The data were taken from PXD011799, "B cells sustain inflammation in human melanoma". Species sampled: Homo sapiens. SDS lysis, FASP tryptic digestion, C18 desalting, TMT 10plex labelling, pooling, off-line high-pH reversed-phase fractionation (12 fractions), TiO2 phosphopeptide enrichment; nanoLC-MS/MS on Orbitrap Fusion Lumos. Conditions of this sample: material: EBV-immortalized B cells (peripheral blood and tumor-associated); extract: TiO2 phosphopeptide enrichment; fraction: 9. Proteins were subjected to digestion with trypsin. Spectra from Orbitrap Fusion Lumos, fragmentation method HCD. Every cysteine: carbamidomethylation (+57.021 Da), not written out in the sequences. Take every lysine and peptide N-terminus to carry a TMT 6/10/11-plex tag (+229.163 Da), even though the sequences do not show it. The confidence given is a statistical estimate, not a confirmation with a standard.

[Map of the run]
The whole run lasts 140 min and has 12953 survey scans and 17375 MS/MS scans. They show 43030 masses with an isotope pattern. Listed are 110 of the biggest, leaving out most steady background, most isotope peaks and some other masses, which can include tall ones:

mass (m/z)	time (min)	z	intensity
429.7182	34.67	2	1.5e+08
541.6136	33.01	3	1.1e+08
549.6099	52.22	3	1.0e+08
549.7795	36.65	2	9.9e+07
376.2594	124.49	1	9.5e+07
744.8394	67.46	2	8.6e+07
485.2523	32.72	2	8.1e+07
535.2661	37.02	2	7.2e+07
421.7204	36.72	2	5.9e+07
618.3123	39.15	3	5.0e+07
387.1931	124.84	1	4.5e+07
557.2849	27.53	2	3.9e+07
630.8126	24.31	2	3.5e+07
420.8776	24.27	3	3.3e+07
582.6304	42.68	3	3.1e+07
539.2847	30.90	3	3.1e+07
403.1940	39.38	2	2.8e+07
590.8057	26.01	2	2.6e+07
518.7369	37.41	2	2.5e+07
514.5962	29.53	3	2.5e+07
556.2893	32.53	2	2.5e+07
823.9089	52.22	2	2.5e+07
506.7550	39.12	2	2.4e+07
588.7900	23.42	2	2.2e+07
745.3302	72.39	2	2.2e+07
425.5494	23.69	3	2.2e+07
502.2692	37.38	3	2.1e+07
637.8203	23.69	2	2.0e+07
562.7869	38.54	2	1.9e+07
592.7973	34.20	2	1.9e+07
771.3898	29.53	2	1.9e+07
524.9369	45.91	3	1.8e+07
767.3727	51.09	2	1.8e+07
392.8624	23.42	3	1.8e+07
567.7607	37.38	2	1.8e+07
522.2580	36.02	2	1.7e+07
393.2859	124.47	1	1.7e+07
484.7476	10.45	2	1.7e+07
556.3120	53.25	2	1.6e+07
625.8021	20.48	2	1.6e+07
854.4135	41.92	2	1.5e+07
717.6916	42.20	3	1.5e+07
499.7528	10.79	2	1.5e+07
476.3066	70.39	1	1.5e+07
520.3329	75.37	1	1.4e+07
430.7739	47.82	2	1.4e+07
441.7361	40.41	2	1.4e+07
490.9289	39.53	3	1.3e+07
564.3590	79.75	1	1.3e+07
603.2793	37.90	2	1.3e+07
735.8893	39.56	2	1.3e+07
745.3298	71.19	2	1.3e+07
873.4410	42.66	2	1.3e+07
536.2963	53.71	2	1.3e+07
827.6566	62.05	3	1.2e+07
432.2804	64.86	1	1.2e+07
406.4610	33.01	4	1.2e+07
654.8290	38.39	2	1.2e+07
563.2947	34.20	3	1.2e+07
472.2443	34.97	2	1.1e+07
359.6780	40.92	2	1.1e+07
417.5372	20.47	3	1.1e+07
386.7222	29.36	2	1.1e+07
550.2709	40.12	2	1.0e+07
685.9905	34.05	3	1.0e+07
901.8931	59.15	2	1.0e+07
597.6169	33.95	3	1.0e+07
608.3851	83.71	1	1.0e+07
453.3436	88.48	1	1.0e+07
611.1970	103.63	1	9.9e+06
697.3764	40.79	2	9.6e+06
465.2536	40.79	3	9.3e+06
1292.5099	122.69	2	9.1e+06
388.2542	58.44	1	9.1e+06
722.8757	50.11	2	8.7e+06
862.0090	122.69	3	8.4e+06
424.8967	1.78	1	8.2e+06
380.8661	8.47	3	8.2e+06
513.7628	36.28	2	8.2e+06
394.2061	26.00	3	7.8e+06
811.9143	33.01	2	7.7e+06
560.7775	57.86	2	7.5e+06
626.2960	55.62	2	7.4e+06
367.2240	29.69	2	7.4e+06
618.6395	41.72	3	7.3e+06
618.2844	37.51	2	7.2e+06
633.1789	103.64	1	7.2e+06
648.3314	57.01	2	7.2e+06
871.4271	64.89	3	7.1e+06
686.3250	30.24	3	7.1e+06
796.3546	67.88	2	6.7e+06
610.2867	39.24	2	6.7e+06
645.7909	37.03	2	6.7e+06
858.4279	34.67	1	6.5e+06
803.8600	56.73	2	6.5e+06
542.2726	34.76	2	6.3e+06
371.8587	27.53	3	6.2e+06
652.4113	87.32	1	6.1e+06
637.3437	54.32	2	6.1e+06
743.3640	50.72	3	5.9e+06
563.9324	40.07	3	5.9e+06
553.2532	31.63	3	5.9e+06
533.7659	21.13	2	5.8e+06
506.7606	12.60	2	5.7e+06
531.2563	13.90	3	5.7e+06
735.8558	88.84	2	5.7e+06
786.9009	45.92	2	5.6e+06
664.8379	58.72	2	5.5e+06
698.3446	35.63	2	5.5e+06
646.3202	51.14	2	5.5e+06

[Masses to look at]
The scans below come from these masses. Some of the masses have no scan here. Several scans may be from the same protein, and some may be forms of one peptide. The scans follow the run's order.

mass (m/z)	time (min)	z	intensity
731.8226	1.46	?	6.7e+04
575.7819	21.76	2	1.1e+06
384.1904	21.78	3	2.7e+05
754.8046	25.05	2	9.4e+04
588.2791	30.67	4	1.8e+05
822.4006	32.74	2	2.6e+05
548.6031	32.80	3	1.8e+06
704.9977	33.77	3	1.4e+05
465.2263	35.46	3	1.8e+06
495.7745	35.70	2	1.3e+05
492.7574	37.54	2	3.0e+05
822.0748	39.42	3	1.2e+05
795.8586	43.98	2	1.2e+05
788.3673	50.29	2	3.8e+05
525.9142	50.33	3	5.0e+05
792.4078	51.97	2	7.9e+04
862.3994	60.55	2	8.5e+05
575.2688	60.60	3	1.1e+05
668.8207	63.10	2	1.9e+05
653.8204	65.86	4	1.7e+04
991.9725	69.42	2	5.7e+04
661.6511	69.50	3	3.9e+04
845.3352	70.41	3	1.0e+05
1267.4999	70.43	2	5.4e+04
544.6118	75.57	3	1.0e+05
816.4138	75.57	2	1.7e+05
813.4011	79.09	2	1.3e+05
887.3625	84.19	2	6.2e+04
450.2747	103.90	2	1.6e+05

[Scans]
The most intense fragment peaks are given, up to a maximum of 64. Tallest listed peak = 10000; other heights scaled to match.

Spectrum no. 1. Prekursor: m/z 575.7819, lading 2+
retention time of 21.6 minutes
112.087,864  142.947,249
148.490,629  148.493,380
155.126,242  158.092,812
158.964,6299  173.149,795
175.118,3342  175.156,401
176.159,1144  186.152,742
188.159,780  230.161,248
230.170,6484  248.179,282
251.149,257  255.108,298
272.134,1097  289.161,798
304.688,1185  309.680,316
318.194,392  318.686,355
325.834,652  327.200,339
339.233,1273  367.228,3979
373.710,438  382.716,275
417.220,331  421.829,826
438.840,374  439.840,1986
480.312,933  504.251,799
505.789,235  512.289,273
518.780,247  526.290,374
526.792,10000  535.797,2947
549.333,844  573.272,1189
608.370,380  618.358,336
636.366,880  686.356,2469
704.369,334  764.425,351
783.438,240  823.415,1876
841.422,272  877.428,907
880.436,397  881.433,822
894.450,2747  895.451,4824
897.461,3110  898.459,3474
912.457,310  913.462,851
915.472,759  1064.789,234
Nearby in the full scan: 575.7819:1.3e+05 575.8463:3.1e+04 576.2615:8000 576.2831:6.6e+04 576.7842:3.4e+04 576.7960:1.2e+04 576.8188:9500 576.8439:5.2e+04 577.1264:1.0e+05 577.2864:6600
Proposed sequence: HLS(+79.97)SQNR
Assignment confidence: very high
From: Inosine-5'-monophosphate dehydrogenase 2 (IMPDH2, P12268)
Annotated peaks: 526.792: precursor-98(2+), 230.170: whole tag, 367.228: b1, 175.118: y1, 686.356: y6-98, 339.233: a1, 573.272: y5-98, 272.134: y2-17, 480.312: b2, 636.366: b4-98, 112.087: Imm-R-17, 549.333: b3-98, 158.092: y1-17, 504.251: y4, 289.161: y2, 318.686: b4-98(2+), 764.425: b5-98, 417.220: y3, 382.716: b5-98(2+)

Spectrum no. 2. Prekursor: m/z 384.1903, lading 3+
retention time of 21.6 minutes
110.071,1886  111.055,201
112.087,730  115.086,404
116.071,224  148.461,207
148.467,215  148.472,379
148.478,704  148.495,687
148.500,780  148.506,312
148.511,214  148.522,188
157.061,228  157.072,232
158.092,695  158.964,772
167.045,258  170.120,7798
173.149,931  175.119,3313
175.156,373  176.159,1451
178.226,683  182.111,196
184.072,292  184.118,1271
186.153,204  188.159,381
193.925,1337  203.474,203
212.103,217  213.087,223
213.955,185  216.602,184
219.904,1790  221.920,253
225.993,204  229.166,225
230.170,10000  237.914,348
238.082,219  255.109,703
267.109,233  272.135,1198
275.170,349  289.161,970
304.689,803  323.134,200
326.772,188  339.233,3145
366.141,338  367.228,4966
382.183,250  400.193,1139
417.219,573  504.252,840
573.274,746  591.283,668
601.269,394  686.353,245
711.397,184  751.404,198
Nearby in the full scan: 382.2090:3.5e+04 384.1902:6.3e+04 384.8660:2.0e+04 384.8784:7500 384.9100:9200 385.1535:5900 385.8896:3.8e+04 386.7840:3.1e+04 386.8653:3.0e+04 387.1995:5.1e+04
The same neutral mass as scan 1, at another charge and at about the same time. Recurring here: that scan's b1, y1, y2, y3 and y4.
Proposed sequence: HLS(+79.97)SQNR
Assignment confidence: very high
From: Inosine-5'-monophosphate dehydrogenase 2 (IMPDH2, P12268)
Annotated peaks: 230.170: whole tag, 367.228: b1, 175.119: y1, 339.233: a1, 110.071: Imm-H, 184.118: b1(2+), 272.135: y2-17, 400.193: y3-17, 289.161: y2, 504.252: y4, 573.274: y5-98, 112.087: Imm-R-17, 158.092: y1-17, 417.219: y3, 275.170: b3-98(2+), 686.353: y6-98

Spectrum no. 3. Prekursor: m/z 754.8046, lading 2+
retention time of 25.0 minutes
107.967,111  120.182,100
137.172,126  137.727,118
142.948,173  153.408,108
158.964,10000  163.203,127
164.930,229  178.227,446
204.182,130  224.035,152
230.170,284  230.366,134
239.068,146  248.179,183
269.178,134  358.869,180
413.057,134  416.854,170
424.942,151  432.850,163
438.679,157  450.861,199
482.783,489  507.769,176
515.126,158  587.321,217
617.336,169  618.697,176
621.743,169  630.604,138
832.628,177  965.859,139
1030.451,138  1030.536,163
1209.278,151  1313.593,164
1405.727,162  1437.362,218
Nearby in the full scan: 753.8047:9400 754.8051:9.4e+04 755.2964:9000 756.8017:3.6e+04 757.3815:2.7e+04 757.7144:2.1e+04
Proposed sequence: none found

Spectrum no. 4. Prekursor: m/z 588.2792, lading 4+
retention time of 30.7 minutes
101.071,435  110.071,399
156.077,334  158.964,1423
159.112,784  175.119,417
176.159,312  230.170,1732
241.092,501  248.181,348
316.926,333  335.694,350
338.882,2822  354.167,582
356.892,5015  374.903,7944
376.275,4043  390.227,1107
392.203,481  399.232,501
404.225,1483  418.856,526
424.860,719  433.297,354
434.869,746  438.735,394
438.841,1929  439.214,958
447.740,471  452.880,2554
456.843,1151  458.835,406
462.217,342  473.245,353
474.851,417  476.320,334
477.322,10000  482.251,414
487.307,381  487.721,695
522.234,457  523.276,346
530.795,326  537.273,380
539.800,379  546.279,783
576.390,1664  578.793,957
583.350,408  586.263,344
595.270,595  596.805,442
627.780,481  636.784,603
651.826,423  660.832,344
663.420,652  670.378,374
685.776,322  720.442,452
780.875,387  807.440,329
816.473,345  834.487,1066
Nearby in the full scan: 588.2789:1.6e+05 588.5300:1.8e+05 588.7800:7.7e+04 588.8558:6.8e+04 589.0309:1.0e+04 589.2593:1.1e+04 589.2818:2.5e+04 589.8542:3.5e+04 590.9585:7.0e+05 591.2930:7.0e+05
Proposed sequence: GRAS(+79.97)SHSS(+79.97)QTQGGGSVTK
Assignment confidence: very low
Next best: GRAS(+79.97)SHS(+79.97)SQTQGGGSVTK (very low); GRASS(+79.97)HSS(+79.97)QTQGGGSVTK (very low); GRASS(+79.97)HS(+79.97)SQTQGGGSVTK (very low)
From: Prelamin-A/C (LMNA, P02545)
Annotated peaks, assuming the first: 477.322: y2, 376.275: y1, 230.170: whole tag, 576.390: y3, 404.225: b6-98(2+), 834.487: y7, 487.721: b7-18(2+), 663.420: y4, 595.270: b9-98(2+), 447.740: b7-98(2+), 720.442: y5, 101.071: Imm-Q, 583.350: b4-98, 110.071: Imm-H, 670.378: b5-98, 335.694: b5-98(2+), 816.473: y7-18, 807.440: b6-98, 685.776: b10-18(2+)

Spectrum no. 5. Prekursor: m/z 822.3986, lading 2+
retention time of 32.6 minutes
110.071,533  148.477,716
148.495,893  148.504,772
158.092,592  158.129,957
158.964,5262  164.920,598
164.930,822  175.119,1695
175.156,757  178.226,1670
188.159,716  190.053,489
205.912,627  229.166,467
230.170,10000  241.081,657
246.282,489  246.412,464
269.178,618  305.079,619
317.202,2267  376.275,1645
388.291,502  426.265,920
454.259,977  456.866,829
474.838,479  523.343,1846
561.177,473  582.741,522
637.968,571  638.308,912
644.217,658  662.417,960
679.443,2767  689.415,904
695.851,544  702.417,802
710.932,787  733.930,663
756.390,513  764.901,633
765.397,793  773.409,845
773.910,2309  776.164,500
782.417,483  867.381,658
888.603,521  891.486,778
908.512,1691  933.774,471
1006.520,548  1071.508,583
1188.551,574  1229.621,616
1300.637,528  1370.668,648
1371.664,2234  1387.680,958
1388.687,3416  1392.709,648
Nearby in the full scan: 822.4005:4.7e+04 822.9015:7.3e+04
Proposed sequence: SHS(+79.97)DNDRFK
Assignment confidence: very high
From: Serine/arginine-rich splicing factor 10 (SRSF10, O75494)
Annotated peaks: 230.170: whole tag, 679.443: y3, 317.202: b1, 523.343: y2, 908.512: y5, 376.275: y1, 454.259: b2, 662.417: y3-17, 426.265: a2, 638.308: b4-98, 773.409: precursor-98(2+), 891.486: y5-17, 867.381: b6-98, 1229.621: y8-98, 1006.520: y6-17, 110.071: Imm-H

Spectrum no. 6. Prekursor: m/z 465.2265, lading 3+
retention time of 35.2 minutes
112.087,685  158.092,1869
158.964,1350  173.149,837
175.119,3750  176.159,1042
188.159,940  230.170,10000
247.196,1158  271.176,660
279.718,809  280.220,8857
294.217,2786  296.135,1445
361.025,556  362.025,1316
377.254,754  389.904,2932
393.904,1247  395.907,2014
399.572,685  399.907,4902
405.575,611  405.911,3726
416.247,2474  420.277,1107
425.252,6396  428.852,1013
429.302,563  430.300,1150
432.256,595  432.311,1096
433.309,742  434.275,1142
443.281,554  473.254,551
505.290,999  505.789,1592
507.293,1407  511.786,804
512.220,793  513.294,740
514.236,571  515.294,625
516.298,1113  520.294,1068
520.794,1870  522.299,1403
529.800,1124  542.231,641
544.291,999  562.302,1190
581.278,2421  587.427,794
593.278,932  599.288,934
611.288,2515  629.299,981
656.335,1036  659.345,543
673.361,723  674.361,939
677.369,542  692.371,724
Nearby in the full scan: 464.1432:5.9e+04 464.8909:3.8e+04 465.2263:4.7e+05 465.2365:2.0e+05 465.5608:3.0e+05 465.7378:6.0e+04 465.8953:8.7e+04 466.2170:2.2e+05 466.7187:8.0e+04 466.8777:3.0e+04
Proposed sequence: KPS(+79.97)GGSS(+79.97)R
Assignment confidence: low
Next best: KPS(+79.97)GGS(+79.97)SR (very low); KPSGGS(+79.97)S(+79.97)R (very low)
From: General transcription factor IIF subunit 1 (GTF2F1, P35269)
Annotated peaks, assuming the first: 230.170: whole tag, 175.119: y1, 294.217: b1(2+), 158.092: y1-17, 434.275: b5-98(2+), 587.427: b1, 377.254: b3-98(2+), 112.087: Imm-R-17

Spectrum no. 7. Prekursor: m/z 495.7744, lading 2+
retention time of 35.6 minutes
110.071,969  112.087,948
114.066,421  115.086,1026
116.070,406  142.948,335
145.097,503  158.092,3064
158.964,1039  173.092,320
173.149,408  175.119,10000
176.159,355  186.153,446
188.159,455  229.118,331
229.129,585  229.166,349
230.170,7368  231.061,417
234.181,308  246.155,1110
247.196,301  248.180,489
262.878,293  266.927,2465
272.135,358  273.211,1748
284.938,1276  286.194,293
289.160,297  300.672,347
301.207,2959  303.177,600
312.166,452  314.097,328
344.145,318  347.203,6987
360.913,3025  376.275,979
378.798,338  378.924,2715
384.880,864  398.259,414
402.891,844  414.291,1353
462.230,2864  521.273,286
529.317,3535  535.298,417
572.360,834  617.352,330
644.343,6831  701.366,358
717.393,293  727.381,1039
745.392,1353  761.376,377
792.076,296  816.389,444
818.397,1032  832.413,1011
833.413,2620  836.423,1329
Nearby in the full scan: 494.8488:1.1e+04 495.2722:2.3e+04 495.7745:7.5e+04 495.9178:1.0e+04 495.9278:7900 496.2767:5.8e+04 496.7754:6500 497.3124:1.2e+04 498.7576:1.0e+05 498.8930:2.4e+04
Proposed sequence: ALDDTAR
Assignment confidence: very high
From: Lamin-B1 (LMNB1, P20700)
Annotated peaks: 175.119: y1, 230.170: whole tag, 347.203: y3, 644.343: b4, 529.317: b3, 158.092: y1-17, 301.207: b1, 462.230: y4, 273.211: a1, 414.291: b2, 745.392: b5, 246.155: y2, 727.381: b5-18, 112.087: Imm-R-17, 229.129: y2-17, 145.097: internal TA-28, 231.061: internal DD, 229.118: internal LD, 173.092: internal TA, 344.145: internal LDD, 717.393: a5

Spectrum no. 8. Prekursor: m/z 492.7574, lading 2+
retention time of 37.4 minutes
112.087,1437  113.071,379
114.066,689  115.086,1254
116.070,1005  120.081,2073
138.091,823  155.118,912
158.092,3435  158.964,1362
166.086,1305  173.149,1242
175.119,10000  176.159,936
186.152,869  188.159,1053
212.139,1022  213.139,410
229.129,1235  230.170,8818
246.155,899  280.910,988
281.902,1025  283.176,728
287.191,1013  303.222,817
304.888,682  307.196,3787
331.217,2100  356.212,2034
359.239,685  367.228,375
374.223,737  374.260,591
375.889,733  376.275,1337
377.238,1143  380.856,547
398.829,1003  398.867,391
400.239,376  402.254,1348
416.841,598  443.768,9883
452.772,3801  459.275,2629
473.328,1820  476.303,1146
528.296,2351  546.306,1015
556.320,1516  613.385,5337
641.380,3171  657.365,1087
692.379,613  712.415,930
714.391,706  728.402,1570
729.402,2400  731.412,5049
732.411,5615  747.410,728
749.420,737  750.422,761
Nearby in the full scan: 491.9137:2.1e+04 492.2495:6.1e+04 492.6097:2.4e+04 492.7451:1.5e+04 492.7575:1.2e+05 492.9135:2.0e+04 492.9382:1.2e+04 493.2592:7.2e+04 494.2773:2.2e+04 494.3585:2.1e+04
Proposed sequence: TAGS(+79.97)IAR
Assignment confidence: very high
From: Pleckstrin homology domain-containing family H member 3 (PLEKHH3, Q7Z736)
Annotated peaks: 175.119: y1, 443.768: precursor-98(2+), 230.170: whole tag, 158.092: y1-17, 641.380: b5-98, 459.275: b3, 528.296: b4-98, 331.217: b1, 556.320: y6-98, 112.087: Imm-R-17, 402.254: b2, 229.129: y2-17, 712.415: b6-98, 246.155: y2, 303.222: a1, 359.239: y3, 374.260: a2

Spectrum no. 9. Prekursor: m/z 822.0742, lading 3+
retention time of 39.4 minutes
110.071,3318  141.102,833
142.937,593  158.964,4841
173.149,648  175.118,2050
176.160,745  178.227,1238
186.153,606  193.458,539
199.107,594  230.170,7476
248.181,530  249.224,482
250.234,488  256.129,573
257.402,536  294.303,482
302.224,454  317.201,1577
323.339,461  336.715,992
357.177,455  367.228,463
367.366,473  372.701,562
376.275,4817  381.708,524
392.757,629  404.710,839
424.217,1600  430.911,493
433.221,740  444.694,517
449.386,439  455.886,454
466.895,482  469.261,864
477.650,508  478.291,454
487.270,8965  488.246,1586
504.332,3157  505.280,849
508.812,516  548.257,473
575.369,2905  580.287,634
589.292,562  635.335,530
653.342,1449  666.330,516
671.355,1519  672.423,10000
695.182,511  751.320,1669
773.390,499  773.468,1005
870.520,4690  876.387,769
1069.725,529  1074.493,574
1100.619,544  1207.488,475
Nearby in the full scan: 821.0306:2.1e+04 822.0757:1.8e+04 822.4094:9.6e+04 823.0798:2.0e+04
Proposed sequence: SSTPS(+79.97)HGQTTATEPTPAQK
Assignment confidence: low
Next best: SST(+79.97)PSHGQTTATEPTPAQK (low); SS(+79.97)TPSHGQTTATEPTPAQK (very low)
From: B-cell CLL/lymphoma 9 protein (BCL9, O00512)
Annotated peaks, assuming the first: 672.423: y4, 487.270: b3-18, 230.170: whole tag, 376.275: y1, 870.520: y6, 110.071: Imm-H, 504.332: y2, 575.369: y3, 751.320: b5-18, 317.201: b1, 671.355: b5-98, 773.468: y5, 336.715: y4(2+), 505.280: b3, 404.710: b6-98(2+), 433.221: b7-98(2+), 199.107: internal TP, 1100.619: y8, 444.694: b6-18(2+)

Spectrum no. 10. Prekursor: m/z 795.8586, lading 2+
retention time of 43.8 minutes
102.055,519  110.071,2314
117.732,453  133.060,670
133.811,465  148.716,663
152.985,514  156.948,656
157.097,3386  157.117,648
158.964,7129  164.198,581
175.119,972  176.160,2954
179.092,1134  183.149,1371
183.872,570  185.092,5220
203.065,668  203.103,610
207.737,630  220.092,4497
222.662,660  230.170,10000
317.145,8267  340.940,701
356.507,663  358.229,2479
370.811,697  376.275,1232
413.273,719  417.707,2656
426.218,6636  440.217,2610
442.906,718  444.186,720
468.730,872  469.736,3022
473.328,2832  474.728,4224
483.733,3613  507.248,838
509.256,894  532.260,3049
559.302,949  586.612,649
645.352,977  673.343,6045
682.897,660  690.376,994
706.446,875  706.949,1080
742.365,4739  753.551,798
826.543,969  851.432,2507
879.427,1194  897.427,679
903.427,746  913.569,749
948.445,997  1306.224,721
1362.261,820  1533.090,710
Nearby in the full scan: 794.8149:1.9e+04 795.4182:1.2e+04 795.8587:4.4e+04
Proposed sequence: QSNNSHS(+79.97)PLPSN
Assignment confidence: moderate
Next best: QSNNS(+79.97)HSPLPSN (very low)
From: Eukaryotic translation initiation factor 2-alpha kinase 3 (EIF2AK3, Q9NZJ5)
Annotated peaks, assuming the first: 230.170: whole tag, 317.145: y3, 673.343: b4, 742.365: b5-18, 220.092: y2, 483.733: b7-98(2+), 532.260: b8-98(2+), 440.217: b6-18(2+), 358.229: b1, 110.071: Imm-H, 879.427: b6-18, 645.352: a4, 559.302: b3, 897.427: b6, 133.060: y1, 203.065: y2-17

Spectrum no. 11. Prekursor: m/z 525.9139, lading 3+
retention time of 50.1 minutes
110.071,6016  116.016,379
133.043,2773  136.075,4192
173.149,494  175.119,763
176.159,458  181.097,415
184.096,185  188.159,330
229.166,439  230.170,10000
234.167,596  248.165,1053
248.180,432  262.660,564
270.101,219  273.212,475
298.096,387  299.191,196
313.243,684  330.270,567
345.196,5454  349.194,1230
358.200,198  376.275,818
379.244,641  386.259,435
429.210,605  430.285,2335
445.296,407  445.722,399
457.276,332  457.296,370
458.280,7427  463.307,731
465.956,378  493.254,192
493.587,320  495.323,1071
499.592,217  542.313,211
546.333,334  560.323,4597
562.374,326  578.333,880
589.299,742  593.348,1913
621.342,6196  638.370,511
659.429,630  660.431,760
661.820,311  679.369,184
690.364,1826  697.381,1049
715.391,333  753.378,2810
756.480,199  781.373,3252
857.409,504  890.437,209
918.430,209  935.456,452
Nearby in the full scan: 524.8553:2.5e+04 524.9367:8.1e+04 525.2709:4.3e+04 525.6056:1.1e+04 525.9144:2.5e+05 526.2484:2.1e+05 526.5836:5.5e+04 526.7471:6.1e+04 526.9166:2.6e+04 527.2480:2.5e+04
Proposed sequence: DLYCHKS(+79.97)D
Assignment confidence: very high
From: Cyclic AMP-responsive element-binding protein 1 (CREB1, P16220)
Annotated peaks: 230.170: whole tag, 458.280: b2, 621.342: b3, 110.071: Imm-H, 345.196: b1, 560.323: y3-98, 136.075: Imm-Y, 781.373: b4, 753.378: a4, 133.043: Imm-C(cam), 430.285: a2, 593.348: a3, 349.194: y4-98(2+), 495.323: internal HK, 697.381: y4-98, 429.210: y5-98(2+), 857.409: y5-98, 298.096: internal CH, 493.587: precursor-98(3+)+i, 270.101: internal CH-28, 890.437: a5, 918.430: b5, 493.254: precursor-98(3+)

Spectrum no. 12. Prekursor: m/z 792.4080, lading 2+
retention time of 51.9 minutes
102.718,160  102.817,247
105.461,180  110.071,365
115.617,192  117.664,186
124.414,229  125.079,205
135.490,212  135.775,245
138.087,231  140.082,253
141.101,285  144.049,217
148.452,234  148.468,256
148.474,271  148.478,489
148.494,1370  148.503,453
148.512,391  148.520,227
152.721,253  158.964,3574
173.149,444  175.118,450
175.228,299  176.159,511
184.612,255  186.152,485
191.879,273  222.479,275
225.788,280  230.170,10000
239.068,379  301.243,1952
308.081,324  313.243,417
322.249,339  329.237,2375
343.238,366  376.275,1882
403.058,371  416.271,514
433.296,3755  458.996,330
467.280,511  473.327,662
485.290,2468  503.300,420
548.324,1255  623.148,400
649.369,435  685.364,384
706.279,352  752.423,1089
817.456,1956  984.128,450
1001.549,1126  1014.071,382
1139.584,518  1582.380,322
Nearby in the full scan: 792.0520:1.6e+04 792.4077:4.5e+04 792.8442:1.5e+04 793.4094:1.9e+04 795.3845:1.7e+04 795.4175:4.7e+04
Proposed sequence: VSS(+79.97)PSPATDGK
Assignment confidence: low
Next best: VSSPS(+79.97)PATDGK (low)
From: PHD finger protein 20-like protein 1 (PHF20L1, A8MW92)
Annotated peaks, assuming the first: 230.170: whole tag, 433.296: y2, 485.290: b3-98, 329.237: b1, 817.456: y6, 301.243: a1, 376.275: y1, 548.324: y3, 1001.549: y8, 416.271: b2, 649.369: y4

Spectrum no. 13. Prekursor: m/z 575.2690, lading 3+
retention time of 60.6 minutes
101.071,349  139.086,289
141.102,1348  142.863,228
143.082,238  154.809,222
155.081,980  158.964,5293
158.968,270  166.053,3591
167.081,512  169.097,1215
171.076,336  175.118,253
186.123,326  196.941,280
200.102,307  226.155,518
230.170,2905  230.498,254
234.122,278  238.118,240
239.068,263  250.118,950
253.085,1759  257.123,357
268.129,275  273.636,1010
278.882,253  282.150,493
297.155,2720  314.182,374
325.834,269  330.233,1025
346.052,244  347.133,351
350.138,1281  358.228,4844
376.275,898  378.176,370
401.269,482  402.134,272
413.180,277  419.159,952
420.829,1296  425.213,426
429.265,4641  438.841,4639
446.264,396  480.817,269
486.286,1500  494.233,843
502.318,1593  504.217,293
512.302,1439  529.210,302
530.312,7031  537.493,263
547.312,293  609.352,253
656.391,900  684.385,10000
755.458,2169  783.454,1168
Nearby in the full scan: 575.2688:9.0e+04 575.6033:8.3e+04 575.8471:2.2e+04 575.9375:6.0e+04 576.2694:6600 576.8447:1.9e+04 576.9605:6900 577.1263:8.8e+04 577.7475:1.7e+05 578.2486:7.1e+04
Proposed sequence: QATPGVPAQQS(+79.97)PSM(+15.99)
Assignment confidence: very high
From: Lysine-specific histone demethylase 1A (KDM1A, O60341)
Annotated peaks: 684.385: b5, 530.312: b3, 358.228: b1, 429.265: b2, 166.053: y1, 230.170: whole tag, 297.155: internal PAQ, 755.458: a6, 253.085: y2, 502.318: a3, 512.302: b3-18, 141.102: internal PA-28, 350.138: y3, 169.097: internal PA, 783.454: b6, 330.233: a1, 155.081: internal PG, 419.159: y4-98, 656.391: a5, 401.269: a2, 425.213: internal PAQQ, 257.123: internal QQ, 101.071: Imm-Q, 200.102: internal AQ, 609.352: b4-18

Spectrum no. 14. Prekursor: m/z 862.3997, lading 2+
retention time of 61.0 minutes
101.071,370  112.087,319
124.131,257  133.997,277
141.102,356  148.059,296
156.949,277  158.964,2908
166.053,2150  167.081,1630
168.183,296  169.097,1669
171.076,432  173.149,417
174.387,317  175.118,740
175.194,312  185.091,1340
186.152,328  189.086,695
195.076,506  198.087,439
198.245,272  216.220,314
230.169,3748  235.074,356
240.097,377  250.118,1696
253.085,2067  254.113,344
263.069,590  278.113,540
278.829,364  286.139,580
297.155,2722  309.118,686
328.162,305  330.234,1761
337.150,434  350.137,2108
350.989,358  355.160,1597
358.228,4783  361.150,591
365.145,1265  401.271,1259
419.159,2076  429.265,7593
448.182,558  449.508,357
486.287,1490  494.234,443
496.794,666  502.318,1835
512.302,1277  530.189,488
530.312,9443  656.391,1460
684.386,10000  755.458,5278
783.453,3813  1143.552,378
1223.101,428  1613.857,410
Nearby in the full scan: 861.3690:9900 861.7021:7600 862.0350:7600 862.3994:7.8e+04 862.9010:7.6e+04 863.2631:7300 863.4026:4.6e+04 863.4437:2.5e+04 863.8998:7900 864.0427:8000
Same neutral mass as scan 13, at another charge and at about the same time. Recurring here: scan 13's b1, b2, b3, b5, b6, y1, y2 and y3.
Proposed sequence: QATPGVPAQQS(+79.97)PSM(+15.99)
Assignment confidence: very high
From: Lysine-specific histone demethylase 1A (KDM1A, O60341)
Annotated peaks: 684.386: b5, 530.312: b3, 429.265: b2, 755.458: a6, 358.228: b1, 783.453: b6, 230.169: whole tag, 297.155: internal PAQ, 166.053: y1, 350.137: y3, 419.159: y4-98, 253.085: y2, 502.318: a3, 330.234: a1, 169.097: internal PA, 167.081: internal PS-18, 656.391: a5, 185.091: internal PS, 512.302: b3-18, 401.271: a2, 189.086: y2-64, 286.139: y3-64, 101.071: Imm-Q, 141.102: internal PA-28, 235.074: y2-18, 328.162: internal AQQ

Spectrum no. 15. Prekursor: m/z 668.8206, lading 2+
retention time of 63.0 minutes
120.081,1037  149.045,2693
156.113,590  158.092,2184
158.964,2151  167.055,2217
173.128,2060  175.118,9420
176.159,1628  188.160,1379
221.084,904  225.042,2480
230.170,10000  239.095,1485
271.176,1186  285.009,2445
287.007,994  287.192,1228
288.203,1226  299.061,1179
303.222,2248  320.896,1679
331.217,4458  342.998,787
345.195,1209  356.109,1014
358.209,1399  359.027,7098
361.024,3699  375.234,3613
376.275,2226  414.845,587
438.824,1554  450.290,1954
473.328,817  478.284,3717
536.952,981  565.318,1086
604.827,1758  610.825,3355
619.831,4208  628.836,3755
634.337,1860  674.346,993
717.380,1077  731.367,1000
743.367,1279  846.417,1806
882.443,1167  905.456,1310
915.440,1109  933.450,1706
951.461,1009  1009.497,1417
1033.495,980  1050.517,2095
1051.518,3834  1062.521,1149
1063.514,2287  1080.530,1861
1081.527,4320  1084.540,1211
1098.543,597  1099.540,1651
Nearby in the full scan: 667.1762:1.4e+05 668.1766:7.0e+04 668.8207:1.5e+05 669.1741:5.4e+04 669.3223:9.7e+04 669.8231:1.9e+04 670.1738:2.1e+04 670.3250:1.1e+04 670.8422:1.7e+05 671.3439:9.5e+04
Proposed sequence: TFSS(+79.97)TESLR
Assignment confidence: high
Next best: TFSST(+79.97)ESLR (very low)
From: Golgin subfamily A member 2 (GOLGA2, Q08379)
Annotated peaks, assuming the first: 230.170: whole tag, 175.118: y1, 331.217: b1, 619.831: precursor-98(2+), 478.284: b2, 375.234: y3, 303.222: a1, 158.092: y1-17, 450.290: a2, 634.337: b4-98, 358.209: y3-17, 288.203: y2, 271.176: y2-17, 565.318: b3, 120.081: Imm-F, 951.461: b7-98, 674.346: y6-98

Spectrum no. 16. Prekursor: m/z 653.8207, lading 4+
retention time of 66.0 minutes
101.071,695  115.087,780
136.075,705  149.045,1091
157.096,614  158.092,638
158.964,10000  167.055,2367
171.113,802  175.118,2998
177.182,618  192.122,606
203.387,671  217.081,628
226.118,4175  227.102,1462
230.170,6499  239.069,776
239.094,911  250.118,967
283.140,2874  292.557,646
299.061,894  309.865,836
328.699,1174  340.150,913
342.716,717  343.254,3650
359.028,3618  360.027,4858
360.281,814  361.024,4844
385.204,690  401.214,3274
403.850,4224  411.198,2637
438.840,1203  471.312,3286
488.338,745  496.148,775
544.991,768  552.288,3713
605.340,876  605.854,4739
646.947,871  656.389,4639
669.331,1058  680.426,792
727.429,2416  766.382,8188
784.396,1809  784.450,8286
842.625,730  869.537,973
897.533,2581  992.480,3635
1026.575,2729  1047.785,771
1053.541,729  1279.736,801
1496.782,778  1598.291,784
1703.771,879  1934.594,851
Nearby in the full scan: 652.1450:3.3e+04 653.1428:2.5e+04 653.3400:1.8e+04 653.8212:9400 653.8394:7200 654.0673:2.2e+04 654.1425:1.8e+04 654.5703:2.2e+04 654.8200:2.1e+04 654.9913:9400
Proposed sequence: LQQGAGLES(+79.97)PQGQPEPGAASPQR
Assignment confidence: moderate
Next best: LQQGAGLESPQGQPEPGAAS(+79.97)PQR (very low)
From: Coiled-coil domain-containing protein 86 (CCDC86, Q9H6F5)
Annotated peaks, assuming the first: 784.450: b6, 766.382: y8-17, 230.170: whole tag, 656.389: b4, 226.118: internal PGA, 343.254: b1, 992.480: y10-17, 471.312: b2, 175.118: y1, 283.140: internal PQG, 1026.575: b8, 411.198: internal PQGQ, 897.533: b7, 727.429: b5, 669.331: y7-17, 869.537: a7, 101.071: Imm-Q, 158.092: y1-17

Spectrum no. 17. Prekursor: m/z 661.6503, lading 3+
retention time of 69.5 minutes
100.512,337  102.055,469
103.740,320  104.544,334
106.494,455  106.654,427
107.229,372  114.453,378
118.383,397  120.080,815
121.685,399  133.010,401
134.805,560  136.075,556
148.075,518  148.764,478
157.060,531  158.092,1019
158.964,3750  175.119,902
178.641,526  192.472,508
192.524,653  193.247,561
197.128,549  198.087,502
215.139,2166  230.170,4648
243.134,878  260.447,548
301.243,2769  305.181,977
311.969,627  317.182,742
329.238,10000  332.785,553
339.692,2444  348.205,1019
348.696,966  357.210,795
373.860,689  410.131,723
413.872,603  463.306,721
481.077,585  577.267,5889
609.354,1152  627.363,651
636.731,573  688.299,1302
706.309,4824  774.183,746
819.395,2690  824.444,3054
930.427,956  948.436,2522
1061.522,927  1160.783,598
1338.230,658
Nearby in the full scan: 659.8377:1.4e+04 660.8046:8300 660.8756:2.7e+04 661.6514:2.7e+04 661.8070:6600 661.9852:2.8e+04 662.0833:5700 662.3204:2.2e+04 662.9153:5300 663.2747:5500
Proposed sequence: VPSNS(+79.97)QLEIEGNSSGR
Assignment confidence: high
Next best: VPS(+79.97)NSQLEIEGNSSGR (very low)
From: SWI/SNF-related matrix-associated actin-dependent regulator of chromatin subfamily A member 2 (SMARCA2, P51531)
Annotated peaks, assuming the first: 329.238: b1, 577.267: y6, 706.309: y7, 230.170: whole tag, 824.444: b6-98, 301.243: a1, 819.395: y8, 948.436: y9, 215.139: internal LE-28, 688.299: y7-18, 609.354: b4-18, 158.092: y1-17, 930.427: y9-18, 1061.522: y10, 175.119: y1, 243.134: internal LE, 627.363: b4, 102.055: Imm-E

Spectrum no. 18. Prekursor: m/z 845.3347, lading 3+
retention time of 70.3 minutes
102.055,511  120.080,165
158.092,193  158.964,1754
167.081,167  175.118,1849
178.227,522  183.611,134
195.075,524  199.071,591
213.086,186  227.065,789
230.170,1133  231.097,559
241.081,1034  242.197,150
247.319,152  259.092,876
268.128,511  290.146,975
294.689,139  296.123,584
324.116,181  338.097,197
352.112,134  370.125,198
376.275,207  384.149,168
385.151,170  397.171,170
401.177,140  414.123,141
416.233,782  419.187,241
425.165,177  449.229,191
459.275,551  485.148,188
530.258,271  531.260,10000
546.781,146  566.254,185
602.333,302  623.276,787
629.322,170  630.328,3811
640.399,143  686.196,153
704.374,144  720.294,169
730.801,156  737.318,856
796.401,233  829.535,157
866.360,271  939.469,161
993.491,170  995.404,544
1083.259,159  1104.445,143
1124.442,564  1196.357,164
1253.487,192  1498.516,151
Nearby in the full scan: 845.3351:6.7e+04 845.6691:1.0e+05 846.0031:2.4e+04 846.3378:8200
Proposed sequence: GEDVPS(+79.97)EEEEEEENGFEDR
Assignment confidence: very high
From: RNA-binding protein NOB1 (NOB1, Q9ULX3)
Annotated peaks: 531.260: b3, 630.328: b4, 175.118: y1, 230.170: whole tag, 241.081: internal EE-18, 290.146: y2, 259.092: internal EE, 737.318: y6, 623.276: y5, 416.233: b2, 1124.442: y9, 231.097: internal EE-28, 995.404: y8, 102.055: Imm-E, 602.333: a4, 866.360: y7, 419.187: y3, 796.401: b6-98, 158.092: y1-17, 1253.487: y10, 566.254: y4, 720.294: y6-17, 120.080: Imm-F, 401.177: y3-18

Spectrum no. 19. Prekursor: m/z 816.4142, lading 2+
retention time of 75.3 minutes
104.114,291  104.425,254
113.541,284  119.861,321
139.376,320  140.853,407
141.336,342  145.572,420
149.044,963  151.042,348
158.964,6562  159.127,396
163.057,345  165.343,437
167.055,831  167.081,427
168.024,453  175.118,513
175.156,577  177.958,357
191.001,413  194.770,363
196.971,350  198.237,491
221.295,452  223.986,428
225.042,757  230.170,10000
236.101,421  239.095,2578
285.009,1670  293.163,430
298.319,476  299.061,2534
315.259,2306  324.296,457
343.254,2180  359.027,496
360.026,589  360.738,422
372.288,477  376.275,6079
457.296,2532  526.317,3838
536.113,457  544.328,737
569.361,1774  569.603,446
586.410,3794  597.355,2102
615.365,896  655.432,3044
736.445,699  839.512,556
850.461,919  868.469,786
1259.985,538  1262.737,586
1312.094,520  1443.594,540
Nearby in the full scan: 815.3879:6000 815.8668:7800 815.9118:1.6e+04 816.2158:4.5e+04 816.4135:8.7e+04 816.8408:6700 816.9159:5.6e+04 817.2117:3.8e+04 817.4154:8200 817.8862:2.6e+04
Proposed sequence: INSAPS(+79.97)S(+79.97)PIK
Assignment confidence: low
Next best: INS(+79.97)APSS(+79.97)PIK (low)
From: Transcription factor E2F8 (E2F8, A0AVK6)
Annotated peaks, assuming the first: 230.170: whole tag, 376.275: y1, 526.317: b3-18, 586.410: y3, 655.432: y4-98, 457.296: b2, 315.259: a1, 343.254: b1, 597.355: b4-18, 615.365: b4, 544.328: b3

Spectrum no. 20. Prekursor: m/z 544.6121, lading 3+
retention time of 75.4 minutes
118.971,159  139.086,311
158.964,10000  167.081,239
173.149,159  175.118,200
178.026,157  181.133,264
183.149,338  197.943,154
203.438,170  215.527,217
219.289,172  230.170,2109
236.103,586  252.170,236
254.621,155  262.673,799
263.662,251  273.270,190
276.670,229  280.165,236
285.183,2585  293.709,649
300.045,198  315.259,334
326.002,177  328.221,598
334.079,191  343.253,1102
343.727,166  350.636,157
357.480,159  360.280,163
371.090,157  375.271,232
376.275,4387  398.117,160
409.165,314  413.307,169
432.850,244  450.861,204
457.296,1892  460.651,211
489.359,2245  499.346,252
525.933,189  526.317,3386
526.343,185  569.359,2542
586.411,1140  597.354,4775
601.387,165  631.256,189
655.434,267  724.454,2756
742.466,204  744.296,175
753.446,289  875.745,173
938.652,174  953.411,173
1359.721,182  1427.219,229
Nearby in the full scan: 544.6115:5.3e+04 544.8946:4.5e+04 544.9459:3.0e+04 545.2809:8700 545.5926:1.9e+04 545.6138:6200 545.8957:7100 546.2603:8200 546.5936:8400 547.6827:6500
Proposed sequence: INS(+79.97)APSS(+79.97)PIK
Assignment confidence: very high
From: Transcription factor E2F8 (E2F8, A0AVK6)
Annotated peaks: 597.354: b4-98, 376.275: y1, 526.317: b3-98, 489.359: y2, 230.170: whole tag, 457.296: b2, 586.411: y3, 343.253: b1, 293.709: y3(2+), 328.221: y4-98(2+), 315.259: a1, 655.434: y4-98, 742.466: y5-98

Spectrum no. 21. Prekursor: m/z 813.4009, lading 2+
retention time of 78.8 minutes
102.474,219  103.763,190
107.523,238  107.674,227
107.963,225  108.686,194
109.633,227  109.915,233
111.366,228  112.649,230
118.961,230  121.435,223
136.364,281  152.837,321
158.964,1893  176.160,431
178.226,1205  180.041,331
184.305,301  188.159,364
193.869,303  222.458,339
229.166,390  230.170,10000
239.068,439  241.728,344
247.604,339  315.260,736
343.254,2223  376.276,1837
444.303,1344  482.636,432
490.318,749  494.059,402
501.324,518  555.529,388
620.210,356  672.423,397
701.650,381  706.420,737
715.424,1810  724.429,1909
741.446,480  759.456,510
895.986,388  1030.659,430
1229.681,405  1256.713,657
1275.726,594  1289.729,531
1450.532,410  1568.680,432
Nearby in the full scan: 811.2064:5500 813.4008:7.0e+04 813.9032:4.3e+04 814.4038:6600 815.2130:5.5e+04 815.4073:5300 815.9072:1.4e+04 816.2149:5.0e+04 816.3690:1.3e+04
Proposed sequence: LTGS(+79.97)TSS(+79.97)LNK
Assignment confidence: low
Next best: LTGST(+79.97)SS(+79.97)LNK (very low); LTGS(+79.97)TS(+79.97)SLNK (very low); LTGST(+79.97)S(+79.97)SLNK (very low)
From: Exocyst complex component 1 (EXOC1, Q9NV70)
Annotated peaks, assuming the first: 230.170: whole tag, 343.254: b1, 376.276: y1, 444.303: b2, 490.318: y2, 315.260: a1, 501.324: b3, 759.456: y5-98, 672.423: y4-98

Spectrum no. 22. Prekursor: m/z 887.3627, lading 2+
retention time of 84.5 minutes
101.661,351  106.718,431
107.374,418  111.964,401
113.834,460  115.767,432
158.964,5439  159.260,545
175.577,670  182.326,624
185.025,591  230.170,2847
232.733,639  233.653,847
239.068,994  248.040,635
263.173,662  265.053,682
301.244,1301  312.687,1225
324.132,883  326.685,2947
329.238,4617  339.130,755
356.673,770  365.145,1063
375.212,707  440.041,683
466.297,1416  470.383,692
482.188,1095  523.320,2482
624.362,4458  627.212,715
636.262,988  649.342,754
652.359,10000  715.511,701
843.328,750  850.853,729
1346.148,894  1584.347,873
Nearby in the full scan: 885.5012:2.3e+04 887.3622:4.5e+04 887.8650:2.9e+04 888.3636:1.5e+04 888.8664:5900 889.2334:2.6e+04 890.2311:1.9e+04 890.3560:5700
Proposed sequence: VHGEPTS(+79.97)DLS(+79.97)DID
Assignment confidence: low
Next best: VHGEPT(+79.97)SDLS(+79.97)DID (very low); VHGEPT(+79.97)S(+79.97)DLSDID (very low)
From: Bromodomain-containing protein 1 (BRD1, O95696)
Annotated peaks, assuming the first: 652.359: b4, 329.238: b1, 624.362: a4, 230.170: whole tag, 523.320: b3, 466.297: b2, 301.244: a1, 324.132: internal HGE

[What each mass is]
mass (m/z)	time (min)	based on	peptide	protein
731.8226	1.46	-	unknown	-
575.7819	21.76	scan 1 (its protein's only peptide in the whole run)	HLS(+79.97)SQNR	IMPDH2 (rests on one peptide)
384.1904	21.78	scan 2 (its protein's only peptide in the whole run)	HLS(+79.97)SQNR	IMPDH2 (rests on one peptide)
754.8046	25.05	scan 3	unknown	-
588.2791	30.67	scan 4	GRAS(+79.97)SHSS(+79.97)QTQGGGSVTK (site uncertain)	LMNA
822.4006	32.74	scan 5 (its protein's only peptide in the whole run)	SHS(+79.97)DNDRFK	SRSF10 (rests on one peptide)
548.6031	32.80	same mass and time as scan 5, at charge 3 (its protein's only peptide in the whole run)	SHS(+79.97)DNDRFK	SRSF10 (rests on one peptide)
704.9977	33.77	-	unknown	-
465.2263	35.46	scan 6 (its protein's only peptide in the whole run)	KPS(+79.97)GGSS(+79.97)R (site uncertain)	GTF2F1 (rests on one peptide)
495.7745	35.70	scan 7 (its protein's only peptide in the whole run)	ALDDTAR	LMNB1 (rests on one peptide)
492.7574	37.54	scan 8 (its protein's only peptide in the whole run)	TAGS(+79.97)IAR	PLEKHH3 (rests on one peptide)
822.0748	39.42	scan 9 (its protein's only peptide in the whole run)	SSTPS(+79.97)HGQTTATEPTPAQK (site uncertain)	BCL9 (rests on one peptide)
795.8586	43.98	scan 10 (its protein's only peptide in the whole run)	QSNNSHS(+79.97)PLPSN (site uncertain)	EIF2AK3 (rests on one peptide)
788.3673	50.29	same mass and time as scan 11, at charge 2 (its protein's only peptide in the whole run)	DLYCHKS(+79.97)D	CREB1 (rests on one peptide)
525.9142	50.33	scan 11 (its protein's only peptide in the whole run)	DLYCHKS(+79.97)D	CREB1 (rests on one peptide)
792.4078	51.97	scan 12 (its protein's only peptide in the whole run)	VSS(+79.97)PSPATDGK (site uncertain)	PHF20L1 (rests on one peptide)
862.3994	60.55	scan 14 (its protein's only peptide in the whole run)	QATPGVPAQQS(+79.97)PSM(+15.99)	KDM1A (rests on one peptide)
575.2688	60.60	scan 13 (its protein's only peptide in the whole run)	QATPGVPAQQS(+79.97)PSM(+15.99)	KDM1A (rests on one peptide)
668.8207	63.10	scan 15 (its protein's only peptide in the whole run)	TFSS(+79.97)TESLR (site uncertain)	GOLGA2 (rests on one peptide)
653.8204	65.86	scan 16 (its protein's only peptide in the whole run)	LQQGAGLES(+79.97)PQGQPEPGAASPQR (site uncertain)	CCDC86 (rests on one peptide)
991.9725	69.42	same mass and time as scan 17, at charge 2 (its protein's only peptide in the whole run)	VPSNS(+79.97)QLEIEGNSSGR (site uncertain)	SMARCA2 (rests on one peptide)
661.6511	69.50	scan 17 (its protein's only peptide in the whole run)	VPSNS(+79.97)QLEIEGNSSGR (site uncertain)	SMARCA2 (rests on one peptide)
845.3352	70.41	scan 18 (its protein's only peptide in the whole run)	GEDVPS(+79.97)EEEEEEENGFEDR	NOB1 (rests on one peptide)
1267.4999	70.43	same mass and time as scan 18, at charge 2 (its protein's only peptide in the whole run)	GEDVPS(+79.97)EEEEEEENGFEDR	NOB1 (rests on one peptide)
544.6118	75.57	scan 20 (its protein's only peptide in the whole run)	INS(+79.97)APSS(+79.97)PIK	E2F8 (rests on one peptide)
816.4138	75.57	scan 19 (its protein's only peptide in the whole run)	INSAPS(+79.97)S(+79.97)PIK (site uncertain)	E2F8 (rests on one peptide)
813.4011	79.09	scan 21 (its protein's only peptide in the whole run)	LTGS(+79.97)TSS(+79.97)LNK (site uncertain)	EXOC1 (rests on one peptide)
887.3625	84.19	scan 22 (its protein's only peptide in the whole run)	VHGEPTS(+79.97)DLS(+79.97)DID (site uncertain)	BRD1 (rests on one peptide)
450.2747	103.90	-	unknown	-